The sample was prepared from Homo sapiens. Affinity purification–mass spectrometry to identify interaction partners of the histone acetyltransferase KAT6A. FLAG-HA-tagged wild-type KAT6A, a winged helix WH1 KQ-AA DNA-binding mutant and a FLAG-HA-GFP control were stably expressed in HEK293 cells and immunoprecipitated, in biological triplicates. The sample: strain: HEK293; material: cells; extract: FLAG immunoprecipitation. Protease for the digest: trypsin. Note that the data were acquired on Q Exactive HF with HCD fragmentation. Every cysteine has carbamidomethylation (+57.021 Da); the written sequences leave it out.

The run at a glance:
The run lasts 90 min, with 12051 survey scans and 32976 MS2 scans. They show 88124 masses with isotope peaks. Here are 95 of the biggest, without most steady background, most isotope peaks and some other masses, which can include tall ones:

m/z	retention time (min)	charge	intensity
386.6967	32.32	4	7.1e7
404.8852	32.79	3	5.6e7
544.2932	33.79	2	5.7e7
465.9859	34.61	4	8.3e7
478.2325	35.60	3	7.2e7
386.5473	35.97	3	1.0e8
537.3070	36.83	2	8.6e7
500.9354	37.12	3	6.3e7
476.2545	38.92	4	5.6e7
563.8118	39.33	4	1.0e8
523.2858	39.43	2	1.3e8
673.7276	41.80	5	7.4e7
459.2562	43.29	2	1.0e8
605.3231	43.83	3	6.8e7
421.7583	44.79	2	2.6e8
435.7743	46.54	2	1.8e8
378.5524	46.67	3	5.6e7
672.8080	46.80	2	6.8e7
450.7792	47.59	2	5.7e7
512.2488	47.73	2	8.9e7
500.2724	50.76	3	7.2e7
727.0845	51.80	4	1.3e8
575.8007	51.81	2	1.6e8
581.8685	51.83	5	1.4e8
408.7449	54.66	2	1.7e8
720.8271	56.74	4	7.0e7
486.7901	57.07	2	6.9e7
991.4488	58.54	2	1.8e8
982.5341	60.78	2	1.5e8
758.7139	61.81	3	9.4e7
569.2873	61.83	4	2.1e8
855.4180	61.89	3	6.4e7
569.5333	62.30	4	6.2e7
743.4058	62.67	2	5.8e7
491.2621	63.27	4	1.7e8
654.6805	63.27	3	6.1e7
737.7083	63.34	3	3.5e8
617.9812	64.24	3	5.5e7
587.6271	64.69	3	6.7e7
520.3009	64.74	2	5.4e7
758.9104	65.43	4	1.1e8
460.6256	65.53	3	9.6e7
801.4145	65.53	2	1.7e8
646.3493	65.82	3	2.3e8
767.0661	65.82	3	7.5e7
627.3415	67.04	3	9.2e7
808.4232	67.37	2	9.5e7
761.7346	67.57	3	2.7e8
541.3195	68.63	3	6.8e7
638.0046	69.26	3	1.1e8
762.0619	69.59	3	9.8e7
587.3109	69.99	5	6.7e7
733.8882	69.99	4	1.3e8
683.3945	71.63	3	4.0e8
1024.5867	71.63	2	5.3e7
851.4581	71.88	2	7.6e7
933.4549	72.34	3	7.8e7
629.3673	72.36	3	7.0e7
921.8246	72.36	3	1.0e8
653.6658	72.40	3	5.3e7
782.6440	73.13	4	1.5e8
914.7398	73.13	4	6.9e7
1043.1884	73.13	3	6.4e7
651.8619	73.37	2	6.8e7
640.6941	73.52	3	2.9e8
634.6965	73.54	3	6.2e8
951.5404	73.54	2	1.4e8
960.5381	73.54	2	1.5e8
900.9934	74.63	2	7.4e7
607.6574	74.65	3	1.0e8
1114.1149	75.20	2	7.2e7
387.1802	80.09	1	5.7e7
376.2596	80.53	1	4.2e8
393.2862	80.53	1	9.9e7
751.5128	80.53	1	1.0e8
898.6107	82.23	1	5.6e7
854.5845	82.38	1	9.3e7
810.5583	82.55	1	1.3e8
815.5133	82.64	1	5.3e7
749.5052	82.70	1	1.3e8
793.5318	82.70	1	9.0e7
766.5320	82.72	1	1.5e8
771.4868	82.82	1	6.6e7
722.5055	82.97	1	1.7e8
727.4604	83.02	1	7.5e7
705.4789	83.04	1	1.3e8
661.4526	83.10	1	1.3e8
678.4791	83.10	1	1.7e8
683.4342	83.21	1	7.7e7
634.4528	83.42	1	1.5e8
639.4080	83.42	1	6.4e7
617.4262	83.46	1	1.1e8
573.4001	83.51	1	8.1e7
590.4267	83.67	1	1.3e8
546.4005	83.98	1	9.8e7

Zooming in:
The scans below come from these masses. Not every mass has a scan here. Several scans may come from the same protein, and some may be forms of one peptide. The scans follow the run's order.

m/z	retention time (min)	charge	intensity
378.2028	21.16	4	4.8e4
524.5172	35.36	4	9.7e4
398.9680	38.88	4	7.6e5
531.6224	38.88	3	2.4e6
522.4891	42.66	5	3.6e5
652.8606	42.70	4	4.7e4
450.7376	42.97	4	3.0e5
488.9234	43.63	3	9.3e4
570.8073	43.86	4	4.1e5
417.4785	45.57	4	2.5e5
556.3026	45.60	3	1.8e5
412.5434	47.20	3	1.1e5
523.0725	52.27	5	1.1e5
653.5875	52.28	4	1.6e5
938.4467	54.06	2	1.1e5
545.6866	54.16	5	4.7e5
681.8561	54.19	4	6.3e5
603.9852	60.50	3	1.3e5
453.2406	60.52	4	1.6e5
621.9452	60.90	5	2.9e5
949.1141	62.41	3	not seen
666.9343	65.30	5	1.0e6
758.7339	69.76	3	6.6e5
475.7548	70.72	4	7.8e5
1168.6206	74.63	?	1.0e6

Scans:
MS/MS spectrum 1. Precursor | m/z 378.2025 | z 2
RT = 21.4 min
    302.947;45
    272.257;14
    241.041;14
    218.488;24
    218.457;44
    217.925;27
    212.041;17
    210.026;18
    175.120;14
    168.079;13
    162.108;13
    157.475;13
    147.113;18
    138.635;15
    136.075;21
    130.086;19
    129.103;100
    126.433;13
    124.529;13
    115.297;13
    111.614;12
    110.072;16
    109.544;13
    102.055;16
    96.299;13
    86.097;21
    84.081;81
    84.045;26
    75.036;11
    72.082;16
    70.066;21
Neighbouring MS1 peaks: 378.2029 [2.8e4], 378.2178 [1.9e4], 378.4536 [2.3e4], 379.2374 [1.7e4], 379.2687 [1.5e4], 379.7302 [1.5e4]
Peak identities: none made
First choice: none found

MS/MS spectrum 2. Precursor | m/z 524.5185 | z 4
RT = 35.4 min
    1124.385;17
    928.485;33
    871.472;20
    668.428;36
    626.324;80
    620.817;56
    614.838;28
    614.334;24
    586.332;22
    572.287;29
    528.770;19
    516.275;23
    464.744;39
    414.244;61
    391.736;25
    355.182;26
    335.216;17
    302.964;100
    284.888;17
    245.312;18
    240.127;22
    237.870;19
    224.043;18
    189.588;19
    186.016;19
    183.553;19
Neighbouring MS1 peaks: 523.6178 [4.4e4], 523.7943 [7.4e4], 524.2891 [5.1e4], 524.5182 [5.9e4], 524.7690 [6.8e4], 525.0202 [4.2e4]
Peak identities:
y5	586.332
y8	871.472
y9	928.485
y9++	464.744
y10++	528.770
y11++	572.287
y12++	620.817
b4	414.244
b6	626.324
b7-H2O++	355.182
First choice: RGSLPDTQPSQGPSTPKGER 0.90

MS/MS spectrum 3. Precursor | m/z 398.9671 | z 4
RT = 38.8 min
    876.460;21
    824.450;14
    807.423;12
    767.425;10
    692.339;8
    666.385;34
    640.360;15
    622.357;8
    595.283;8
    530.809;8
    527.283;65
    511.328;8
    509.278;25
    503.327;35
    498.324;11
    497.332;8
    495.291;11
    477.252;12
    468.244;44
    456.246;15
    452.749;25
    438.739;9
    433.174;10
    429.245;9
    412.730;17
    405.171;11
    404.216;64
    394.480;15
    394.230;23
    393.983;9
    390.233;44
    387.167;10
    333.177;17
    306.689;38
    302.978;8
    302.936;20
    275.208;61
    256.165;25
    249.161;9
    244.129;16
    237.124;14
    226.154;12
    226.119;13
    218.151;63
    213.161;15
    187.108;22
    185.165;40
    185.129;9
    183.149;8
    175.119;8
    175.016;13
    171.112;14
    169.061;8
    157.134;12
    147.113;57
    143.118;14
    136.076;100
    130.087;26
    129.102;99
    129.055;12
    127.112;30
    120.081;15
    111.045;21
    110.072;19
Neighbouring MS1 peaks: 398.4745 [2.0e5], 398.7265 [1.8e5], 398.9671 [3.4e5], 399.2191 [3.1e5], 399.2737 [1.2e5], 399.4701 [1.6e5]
Peak identities:
y1	147.113
y2	275.208
y3	390.233
y4	503.327
y5	666.385
y6	767.425
y7	824.450
y7++	412.730
y8++	477.252
b4	456.246
b5	527.283
b6	640.360
y1-H2O	129.102
y1-NH3	130.087
y3-NH3++	187.108
y7-NH3	807.423
y7-NH3++	404.216
y8-H2O++	468.244
b5-H2O	509.278
b6-H2O	622.357
a2	171.112
int(AI-CO)	157.134
int(AI)	185.129
int(PK)	226.154
int(DK)	244.129
Imm-Y	136.076
First choice: TPKEAIEGTYIDKK 0.99

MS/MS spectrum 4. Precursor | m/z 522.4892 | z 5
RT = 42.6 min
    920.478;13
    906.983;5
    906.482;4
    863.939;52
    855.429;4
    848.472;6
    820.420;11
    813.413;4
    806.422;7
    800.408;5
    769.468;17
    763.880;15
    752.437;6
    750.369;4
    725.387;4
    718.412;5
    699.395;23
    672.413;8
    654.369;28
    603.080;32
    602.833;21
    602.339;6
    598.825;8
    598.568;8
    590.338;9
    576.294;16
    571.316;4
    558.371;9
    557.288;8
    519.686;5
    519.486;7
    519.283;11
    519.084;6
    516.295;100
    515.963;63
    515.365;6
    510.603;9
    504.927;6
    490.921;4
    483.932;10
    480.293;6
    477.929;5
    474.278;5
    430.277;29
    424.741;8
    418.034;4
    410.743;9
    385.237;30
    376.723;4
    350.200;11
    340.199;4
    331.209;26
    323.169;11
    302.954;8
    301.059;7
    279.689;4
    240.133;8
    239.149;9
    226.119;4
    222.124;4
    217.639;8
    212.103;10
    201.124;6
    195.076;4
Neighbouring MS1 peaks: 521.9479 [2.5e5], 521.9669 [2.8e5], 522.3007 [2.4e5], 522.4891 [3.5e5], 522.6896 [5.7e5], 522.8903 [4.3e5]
Peak identities:
y3	331.209
y4	430.277
y5	558.371
y5++	279.689
y6	672.413
y7	769.468
y7++	385.237
y16+++	571.316
b2	201.124
b13++	750.369
b16++	863.939
b16+++	576.294
b17++	920.478
y7-NH3	752.437
y7-NH3++	376.723
b16-NH3++	855.429
prec-NH3^5	519.084
int(PNK)	340.199
prec-NH3^5 iso1	519.283
prec-NH3^5 iso2	519.486
prec-NH3^5 iso3	519.686
First choice: TVKRPAEDTDRETVAGIPNKVGVR 0.90

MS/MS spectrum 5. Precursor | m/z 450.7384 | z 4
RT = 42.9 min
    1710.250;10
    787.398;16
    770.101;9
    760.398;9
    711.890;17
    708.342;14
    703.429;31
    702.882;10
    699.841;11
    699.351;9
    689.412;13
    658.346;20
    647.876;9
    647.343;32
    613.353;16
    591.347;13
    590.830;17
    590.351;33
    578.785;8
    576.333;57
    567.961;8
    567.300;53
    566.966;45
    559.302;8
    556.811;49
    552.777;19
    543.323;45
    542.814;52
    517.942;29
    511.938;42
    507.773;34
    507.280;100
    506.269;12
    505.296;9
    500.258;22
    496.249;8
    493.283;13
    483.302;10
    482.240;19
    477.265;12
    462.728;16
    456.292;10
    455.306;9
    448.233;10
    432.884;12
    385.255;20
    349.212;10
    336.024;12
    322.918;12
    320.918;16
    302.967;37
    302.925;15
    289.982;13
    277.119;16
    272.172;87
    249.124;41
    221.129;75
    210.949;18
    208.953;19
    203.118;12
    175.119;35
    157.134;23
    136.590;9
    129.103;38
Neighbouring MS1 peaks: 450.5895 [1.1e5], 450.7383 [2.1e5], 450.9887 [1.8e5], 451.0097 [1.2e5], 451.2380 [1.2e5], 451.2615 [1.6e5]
Peak identities:
y1	175.119
y2	272.172
y2++	136.590
y3	385.255
y4	456.292
y5	543.323
y6	658.346
y7	787.398
y8++	462.728
y10++	590.830
y12++	711.890
y13+++	517.942
y14+++	566.966
b2	249.124
b8++	507.280
b12++	708.342
y12-H2O++	702.882
b12-H2O++	699.351
b12-NH3++	699.841
a2	221.129
int(FE)	277.119
y14+++ iso1	567.300
First choice: TFEELKKHEDSAIPR 0.99

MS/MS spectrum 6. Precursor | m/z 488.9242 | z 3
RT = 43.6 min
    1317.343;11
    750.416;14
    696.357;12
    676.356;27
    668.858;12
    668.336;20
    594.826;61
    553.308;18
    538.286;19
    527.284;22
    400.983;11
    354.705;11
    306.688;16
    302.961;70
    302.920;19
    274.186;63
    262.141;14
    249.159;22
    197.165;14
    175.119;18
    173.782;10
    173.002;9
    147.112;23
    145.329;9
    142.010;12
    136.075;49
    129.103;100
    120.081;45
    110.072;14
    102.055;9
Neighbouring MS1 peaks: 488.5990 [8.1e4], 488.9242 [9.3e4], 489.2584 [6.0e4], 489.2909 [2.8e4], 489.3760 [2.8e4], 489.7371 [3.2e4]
Relative to scan 3, the neutral mass is about 128.09 Da lighter. The peaks in common include scan 3's b5 and y1. Shifted by that mass: that scan's y3 to 262.141 (y2 here), y5 to 538.286 (y4 here), y7 to 696.357 (y6 here).
Peak identities:
y1	147.112
y2	262.141
y4	538.286
y6	696.357
b5	527.284
y1-H2O	129.103
Imm-E	102.055
Imm-Y	136.075
First choice: TPKEAIEGTYIDK 0.90

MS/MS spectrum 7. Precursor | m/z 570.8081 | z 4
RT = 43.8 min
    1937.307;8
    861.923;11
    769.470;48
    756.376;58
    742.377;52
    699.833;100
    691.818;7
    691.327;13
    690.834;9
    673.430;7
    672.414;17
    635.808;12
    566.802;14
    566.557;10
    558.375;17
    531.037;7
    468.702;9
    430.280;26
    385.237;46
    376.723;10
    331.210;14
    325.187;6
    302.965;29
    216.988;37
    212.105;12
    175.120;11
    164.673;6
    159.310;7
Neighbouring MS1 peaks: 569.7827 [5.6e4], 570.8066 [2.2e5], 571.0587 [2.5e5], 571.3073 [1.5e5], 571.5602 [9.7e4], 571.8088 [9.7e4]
Relative to scan 4, this peptide measures about 328.21 Da lighter. Shared peaks include scan 4's y3, y4, y5, y6, y7 and y7++. Moved by the same mass, divided by the ion's charge: that scan's b16++ to 699.833 (b13++ here), b17++ to 756.376 (b14++ here).
Peak identities:
y1	175.120
y3	331.210
y4	430.280
y5	558.375
y6	672.414
y7	769.470
y7++	385.237
b11++	635.808
b13++	699.833
b14++	756.376
b16++	861.923
y7-NH3++	376.723
b13-H2O++	690.834
b13-NH3++	691.327
prec-NH3++++	566.557
int(PN)	212.105
int(IPN)	325.187
First choice: RPAEDTDRETVAGIPNKVGVR 0.90

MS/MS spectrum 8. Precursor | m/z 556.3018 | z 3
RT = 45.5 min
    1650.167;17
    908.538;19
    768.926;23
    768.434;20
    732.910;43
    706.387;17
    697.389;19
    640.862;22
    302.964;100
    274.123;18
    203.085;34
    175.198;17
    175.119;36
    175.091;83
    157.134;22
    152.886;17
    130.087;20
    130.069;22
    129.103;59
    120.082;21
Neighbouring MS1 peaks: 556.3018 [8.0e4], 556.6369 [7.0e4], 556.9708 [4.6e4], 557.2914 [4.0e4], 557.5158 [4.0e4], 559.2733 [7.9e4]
Peak identities:
y8	908.538
y11++	640.862
y12++	697.389
y13++	732.910
y14++	768.434
b2	203.085
b3	274.123
y1-H2O	129.103
y1-NH3	130.087
a2	175.091
First choice: MAAIDEKVQAVHNLK 0.90

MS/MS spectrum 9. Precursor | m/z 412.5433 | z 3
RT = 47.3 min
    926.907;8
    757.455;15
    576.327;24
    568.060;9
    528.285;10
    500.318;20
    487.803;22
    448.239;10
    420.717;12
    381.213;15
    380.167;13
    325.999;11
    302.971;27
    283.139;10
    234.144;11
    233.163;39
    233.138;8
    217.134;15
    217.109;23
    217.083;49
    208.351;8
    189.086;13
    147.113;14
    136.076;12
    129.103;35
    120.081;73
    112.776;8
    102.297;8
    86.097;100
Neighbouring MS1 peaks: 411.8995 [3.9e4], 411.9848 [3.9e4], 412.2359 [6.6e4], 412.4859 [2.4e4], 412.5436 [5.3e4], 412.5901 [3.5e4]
Peak identities:
y1	147.113
y2	234.144
y3	381.213
y4	528.285
b4	380.167
y1-H2O	129.103
Imm-L/I	86.097
Imm-F	120.081
First choice: AHGNLGSAFFSK 0.90

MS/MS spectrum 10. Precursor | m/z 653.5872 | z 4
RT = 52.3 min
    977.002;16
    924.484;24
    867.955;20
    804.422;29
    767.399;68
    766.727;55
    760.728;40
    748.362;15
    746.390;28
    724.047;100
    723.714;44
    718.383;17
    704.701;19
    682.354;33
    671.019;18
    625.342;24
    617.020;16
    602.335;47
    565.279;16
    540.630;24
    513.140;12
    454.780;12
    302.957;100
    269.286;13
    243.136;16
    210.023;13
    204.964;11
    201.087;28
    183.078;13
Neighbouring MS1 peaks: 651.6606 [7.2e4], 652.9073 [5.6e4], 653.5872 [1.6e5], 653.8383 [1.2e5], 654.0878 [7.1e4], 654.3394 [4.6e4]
Peak identities:
y11++	602.335
y12++	682.354
y13++	746.390
y14+++	540.630
y15++	867.955
y16++	924.484
y17+++	671.019
y18+++	704.701
y19+++	723.714
y20+++	766.727
y21+++	804.422
b2	201.087
b2-H2O	183.078
int(IE)	243.136
y19+++ iso1	724.047
First choice: EAIEGTYIDKKCPFTGNVSIRGR 0.99

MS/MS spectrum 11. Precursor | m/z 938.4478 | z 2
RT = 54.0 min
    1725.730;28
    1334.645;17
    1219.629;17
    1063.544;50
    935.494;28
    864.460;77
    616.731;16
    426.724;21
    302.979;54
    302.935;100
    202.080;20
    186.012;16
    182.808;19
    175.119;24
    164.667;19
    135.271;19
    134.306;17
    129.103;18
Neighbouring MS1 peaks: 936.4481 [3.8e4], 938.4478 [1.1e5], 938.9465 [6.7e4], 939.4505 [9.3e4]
Peak identities:
y1	175.119
y8	864.460
y9	935.494
y10	1063.544
y12	1219.629
y13	1334.645
b2	202.080
First choice: SNNPEDGVQAPSSTAVFR 0.90

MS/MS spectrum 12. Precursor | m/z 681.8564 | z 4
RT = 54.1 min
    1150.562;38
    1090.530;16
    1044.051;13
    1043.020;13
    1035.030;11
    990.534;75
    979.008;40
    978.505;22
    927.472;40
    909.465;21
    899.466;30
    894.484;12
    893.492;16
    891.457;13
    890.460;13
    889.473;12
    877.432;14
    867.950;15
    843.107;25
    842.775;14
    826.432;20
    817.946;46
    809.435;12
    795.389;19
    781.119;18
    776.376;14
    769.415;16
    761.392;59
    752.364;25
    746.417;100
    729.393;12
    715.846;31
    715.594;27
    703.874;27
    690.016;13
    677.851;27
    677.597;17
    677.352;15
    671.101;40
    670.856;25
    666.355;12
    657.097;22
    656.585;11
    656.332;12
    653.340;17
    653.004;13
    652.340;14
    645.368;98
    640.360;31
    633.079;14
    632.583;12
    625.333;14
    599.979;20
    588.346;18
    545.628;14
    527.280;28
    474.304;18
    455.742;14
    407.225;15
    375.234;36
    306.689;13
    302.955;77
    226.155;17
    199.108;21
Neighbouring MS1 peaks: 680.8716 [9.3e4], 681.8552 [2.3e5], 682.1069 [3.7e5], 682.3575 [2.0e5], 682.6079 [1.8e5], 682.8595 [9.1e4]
Relative to scan 3, this peptide measures about 1131.56 Da heavier. Recurring here: that scan's b5 and b6. Moved by the same mass, divided by the ion's charge: scan 3's y7++ to 978.505 (y17++ here), y8++ to 1043.020 (y18++ here).
Peak identities:
y3	375.234
y4	474.304
y5	588.346
y6	645.368
y7	746.417
y8	893.492
y9	990.534
y10	1150.562
y12++	703.874
y13++	761.392
y14++	817.946
y14+++	545.628
y15++	899.466
y15+++	599.979
y17++	978.505
y18++	1043.020
y22+++	842.775
b2	199.108
b5	527.280
b6	640.360
b7	769.415
b8	826.432
b9	927.472
b10	1090.530
b15++	867.950
y7-NH3	729.393
y14-NH3++	809.435
y15-H2O++	890.460
b9-H2O	909.465
prec-H2O++++	677.352
prec-NH3++++	677.597
int(PK)	226.155
prec-NH3++++ iso1	677.851
y22+++ iso1	843.107
y17++ iso1	979.008
First choice: TPKEAIEGTYIDKKCPFTGNVSIR 0.99

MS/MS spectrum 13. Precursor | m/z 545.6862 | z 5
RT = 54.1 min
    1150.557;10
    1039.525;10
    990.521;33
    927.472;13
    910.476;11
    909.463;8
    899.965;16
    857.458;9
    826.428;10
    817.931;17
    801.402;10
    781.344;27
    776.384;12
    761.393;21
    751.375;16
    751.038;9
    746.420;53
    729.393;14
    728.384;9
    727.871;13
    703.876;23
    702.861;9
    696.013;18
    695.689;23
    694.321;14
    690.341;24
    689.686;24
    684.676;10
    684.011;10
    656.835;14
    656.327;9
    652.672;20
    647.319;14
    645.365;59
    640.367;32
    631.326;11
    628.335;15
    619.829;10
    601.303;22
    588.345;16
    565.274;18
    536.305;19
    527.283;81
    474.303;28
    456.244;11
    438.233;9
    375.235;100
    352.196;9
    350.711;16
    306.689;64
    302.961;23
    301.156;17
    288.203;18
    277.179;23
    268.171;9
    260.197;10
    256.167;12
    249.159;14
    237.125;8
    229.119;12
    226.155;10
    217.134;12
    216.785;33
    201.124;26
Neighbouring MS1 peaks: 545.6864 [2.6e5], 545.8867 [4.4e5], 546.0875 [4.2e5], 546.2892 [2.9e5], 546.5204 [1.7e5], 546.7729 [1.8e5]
Same neutral mass as scan 12, in a different charge state and at about the same time. Recurring here: that scan's y5, y6, y7, y9, y10, y12++, y13++ and y14++.
Peak identities:
y2	288.203
y3	375.235
y4	474.303
y5	588.345
y6	645.365
y7	746.420
y9	990.521
y10	1150.557
y12++	703.876
y13++	761.393
y14++	817.931
y17+++	652.672
y18+++	695.689
b4	456.244
b5	527.283
b6	640.367
b8	826.428
b9	927.472
b20+++	751.038
y6-NH3	628.335
y7-NH3	729.393
y11-NH3++	631.326
b4-H2O	438.233
b9-H2O	909.463
int(SI)	201.124
int(PK)	226.155
int(ID)	229.119
b20+++ iso1	751.375
First choice: TPKEAIEGTYIDKKCPFTGNVSIR 0.99

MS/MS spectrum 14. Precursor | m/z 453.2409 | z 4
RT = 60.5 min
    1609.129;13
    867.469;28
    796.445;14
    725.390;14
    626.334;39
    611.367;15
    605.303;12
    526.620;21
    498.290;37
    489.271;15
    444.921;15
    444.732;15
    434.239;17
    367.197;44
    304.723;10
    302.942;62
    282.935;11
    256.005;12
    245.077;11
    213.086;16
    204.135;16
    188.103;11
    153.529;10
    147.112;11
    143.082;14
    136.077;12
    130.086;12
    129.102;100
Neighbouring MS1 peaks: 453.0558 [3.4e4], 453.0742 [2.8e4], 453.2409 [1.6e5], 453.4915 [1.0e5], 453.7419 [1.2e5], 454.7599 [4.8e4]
Peak identities:
y1	147.112
y2	204.135
y3	367.197
y5	626.334
y6	725.390
y7	796.445
y8	867.469
y8++	434.239
y9++	498.290
y11++	611.367
y13+++	489.271
y1-H2O	129.102
y1-NH3	130.086
a2	188.103
int(AA)	143.082
int(ED)	245.077
Imm-Y	136.077
First choice: NTEDEILKAAVMKYGK 0.99

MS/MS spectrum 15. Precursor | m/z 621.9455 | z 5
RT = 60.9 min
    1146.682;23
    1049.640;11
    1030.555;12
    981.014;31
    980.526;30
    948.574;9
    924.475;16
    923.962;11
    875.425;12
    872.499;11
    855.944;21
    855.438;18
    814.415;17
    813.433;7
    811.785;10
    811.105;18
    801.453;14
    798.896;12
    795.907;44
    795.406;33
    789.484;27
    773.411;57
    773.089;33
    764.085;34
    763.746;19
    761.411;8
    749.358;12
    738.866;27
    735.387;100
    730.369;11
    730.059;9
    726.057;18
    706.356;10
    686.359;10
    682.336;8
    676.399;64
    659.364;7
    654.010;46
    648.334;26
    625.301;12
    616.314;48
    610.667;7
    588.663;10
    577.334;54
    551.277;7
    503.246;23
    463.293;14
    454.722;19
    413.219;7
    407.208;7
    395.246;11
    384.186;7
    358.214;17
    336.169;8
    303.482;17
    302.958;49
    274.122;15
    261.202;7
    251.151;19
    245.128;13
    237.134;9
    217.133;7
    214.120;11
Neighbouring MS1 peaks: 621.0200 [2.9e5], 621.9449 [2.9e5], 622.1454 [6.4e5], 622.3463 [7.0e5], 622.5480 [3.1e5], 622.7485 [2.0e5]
Peak identities:
y4	463.293
y5	577.334
y6	676.399
y7	789.484
y7++	395.246
y9	1049.640
y10	1146.682
b8++	454.722
b8+++	303.482
b9++	503.246
b14++	749.358
b15++	798.896
b16++	855.438
b17++	923.962
b17+++	616.314
b18++	980.526
b18+++	654.010
b19+++	686.359
b20+++	735.387
b21+++	773.089
y6-NH3	659.364
int(VN)	214.120
int(PF-CO)	217.133
int(PF)	245.128
int(IH)	251.151
int(LPF)	358.214
b16++ iso1	855.944
First choice: HAEQQASRPPPPNSVIHLPFIIVNTSKK 0.90

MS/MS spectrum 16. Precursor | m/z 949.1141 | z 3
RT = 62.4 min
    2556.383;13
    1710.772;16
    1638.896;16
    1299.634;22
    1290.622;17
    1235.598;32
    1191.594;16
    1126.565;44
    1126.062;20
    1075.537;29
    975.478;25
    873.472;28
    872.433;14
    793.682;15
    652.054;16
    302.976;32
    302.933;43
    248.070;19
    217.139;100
Peak identities:
y8	873.472
y18++	975.478
y20++	1075.537
y21++	1126.062
y22++	1191.594
b2	248.070
y24-NH3++	1290.622
b16-H2O	1710.772
y21++ iso1	1126.565
First choice: SCQSMTSLFSNTVSPTQDGTSSLPRR via the M+1 peak 0.60

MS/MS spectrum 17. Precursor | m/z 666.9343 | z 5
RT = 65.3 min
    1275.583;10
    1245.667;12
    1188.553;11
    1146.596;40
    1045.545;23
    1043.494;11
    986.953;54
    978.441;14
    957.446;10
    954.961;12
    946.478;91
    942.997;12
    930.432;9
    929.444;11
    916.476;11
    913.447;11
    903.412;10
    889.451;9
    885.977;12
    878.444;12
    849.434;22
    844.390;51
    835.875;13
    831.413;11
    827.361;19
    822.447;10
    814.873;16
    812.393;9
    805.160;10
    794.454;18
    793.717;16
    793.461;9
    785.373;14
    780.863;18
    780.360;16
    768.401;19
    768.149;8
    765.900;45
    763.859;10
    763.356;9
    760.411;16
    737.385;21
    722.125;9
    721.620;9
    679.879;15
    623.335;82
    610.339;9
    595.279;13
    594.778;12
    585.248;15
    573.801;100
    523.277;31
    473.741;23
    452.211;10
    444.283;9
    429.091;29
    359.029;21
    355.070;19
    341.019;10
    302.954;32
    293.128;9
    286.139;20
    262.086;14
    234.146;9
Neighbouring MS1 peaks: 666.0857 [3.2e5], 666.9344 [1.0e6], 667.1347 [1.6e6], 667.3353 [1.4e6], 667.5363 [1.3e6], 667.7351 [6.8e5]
Peak identities:
y2	234.146
y4	444.283
y6	760.411
y7	889.451
y8	946.478
y8++	473.741
y9	1045.545
y9++	523.277
y10	1146.596
y10++	573.801
y11	1245.667
y11++	623.335
y12++	679.879
y13++	737.385
y14++	765.900
y15++	822.447
y22+++	849.434
y23+++	878.444
b2	262.086
b5	585.248
b5++	293.128
b7	785.373
b13++	780.360
b14++	844.390
b16++	929.444
b17++	986.953
b18++	1043.494
b14-NH3++	835.875
b17-NH3++	978.441
int(IGD)	286.139
b13++ iso1	780.863
First choice: NM(ox)SVHLSPCFRDVQIGDIVTVGECRPLSK 0.99

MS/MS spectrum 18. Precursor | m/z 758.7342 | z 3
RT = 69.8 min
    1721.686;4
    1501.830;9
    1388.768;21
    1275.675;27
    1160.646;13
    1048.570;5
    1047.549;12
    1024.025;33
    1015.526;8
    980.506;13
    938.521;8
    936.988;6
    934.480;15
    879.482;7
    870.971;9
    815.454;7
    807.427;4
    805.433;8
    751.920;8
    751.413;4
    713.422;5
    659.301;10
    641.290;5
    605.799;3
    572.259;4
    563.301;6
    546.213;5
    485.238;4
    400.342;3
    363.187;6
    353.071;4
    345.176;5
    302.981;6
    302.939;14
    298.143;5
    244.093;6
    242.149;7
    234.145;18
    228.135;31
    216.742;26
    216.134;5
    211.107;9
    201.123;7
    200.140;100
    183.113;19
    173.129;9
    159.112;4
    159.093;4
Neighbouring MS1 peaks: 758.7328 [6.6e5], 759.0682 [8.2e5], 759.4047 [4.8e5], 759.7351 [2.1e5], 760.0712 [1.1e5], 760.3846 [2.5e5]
Peak identities:
y2	234.145
y3	363.187
y5	563.301
y7	805.433
y8	934.480
y9	1047.549
y10	1160.646
y11	1275.675
y12	1388.768
y13	1501.830
y13++	751.413
y14++	815.454
y15++	879.482
y16++	936.988
y17++	980.506
y18++	1024.025
b2	228.135
y2-H2O	216.134
y3-H2O	345.176
y15-NH3++	870.971
y18-NH3++	1015.526
b2-NH3	211.107
b3-NH3	298.143
a2	200.140
int(LS-CO)	173.129
int(LS-H2O)	183.113
int(LS)	201.123
int(QL)	242.149
int(DQ)	244.093
y13++ iso1	751.920
First choice: NLSSDQQLIDLLENKSLESK 0.99

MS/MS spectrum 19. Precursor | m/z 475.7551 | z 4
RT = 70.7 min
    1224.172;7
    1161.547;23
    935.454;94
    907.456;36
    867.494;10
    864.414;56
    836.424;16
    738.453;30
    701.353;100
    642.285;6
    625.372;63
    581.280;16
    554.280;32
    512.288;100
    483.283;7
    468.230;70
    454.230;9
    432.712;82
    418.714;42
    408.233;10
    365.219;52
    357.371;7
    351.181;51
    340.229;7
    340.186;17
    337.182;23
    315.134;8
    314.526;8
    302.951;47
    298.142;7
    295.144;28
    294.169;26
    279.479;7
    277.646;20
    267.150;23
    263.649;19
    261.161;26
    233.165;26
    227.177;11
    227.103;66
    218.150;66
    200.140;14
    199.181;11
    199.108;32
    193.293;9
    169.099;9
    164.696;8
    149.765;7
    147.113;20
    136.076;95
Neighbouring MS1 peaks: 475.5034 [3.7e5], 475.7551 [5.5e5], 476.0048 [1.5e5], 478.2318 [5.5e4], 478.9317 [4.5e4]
Peak identities: none made
First choice: no reliable match

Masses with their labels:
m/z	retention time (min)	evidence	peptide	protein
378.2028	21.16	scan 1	unknown	-
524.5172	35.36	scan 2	RGSLPDTQPSQGPSTPKGER	KIF18B
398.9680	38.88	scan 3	TPKEAIEGTYIDKK	RPS11
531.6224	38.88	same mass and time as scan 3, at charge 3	TPKEAIEGTYIDKK	RPS11
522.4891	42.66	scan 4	TVKRPAEDTDRETVAGIPNKVGVR	ARID2
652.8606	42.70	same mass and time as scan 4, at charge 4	TVKRPAEDTDRETVAGIPNKVGVR	ARID2
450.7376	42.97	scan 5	TFEELKKHEDSAIPR	CDC5L
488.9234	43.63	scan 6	TPKEAIEGTYIDK	RPS11
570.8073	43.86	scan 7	RPAEDTDRETVAGIPNKVGVR	ARID2
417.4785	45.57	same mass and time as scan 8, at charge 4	MAAIDEKVQAVHNLK	TTC28
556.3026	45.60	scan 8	MAAIDEKVQAVHNLK	TTC28
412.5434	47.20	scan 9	AHGNLGSAFFSK	TTC28
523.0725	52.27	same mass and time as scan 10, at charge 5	EAIEGTYIDKKCPFTGNVSIRGR	RPS11
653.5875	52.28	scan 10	EAIEGTYIDKKCPFTGNVSIRGR	RPS11
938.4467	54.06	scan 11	SNNPEDGVQAPSSTAVFR	TTC28
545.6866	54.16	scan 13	TPKEAIEGTYIDKKCPFTGNVSIR	RPS11
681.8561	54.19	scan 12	TPKEAIEGTYIDKKCPFTGNVSIR	RPS11
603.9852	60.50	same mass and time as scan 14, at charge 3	NTEDEILKAAVMKYGK	CDC5L
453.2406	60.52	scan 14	NTEDEILKAAVMKYGK	CDC5L
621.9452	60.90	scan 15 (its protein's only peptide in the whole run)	HAEQQASRPPPPNSVIHLPFIIVNTSKK	TFDP1 (rests on one peptide)
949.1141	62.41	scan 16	SCQSMTSLFSNTVSPTQDGTSSLPRR via the M+1 peak (uncertain)	TTC28, if the peptide is right
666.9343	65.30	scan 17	NM(ox)SVHLSPCFRDVQIGDIVTVGECRPLSK	RPS11
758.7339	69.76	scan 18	NLSSDQQLIDLLENKSLESK	CHD6
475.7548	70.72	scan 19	unknown	-
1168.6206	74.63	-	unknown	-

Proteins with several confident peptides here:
- Scans 3, 6, 10, 12, 13 and 17: 5 peptides of Small ribosomal subunit protein uS17 (RPS11, P62280). These scans cover residues 46-71 and 108-136 of its 158 residues.
- Scans 4 and 7: 2 peptides of AT-rich interactive domain-containing protein 2 (ARID2, Q68CP9). These scans cover residues 1514-1537 of its 1835 residues.
- Scans 5 and 14: 2 peptides of Cell division cycle 5-like protein (CDC5L, Q99459). These scans cover residues 13-28 and 751-765 of its 802 residues.
- Scans 8, 9 and 11: 3 peptides of Tetratricopeptide repeat protein 28 (TTC28, Q96AY4). These scans cover residues 276-287, 2190-2207 and 2347-2361 of its 2481 residues. Scan 16 may belong here too.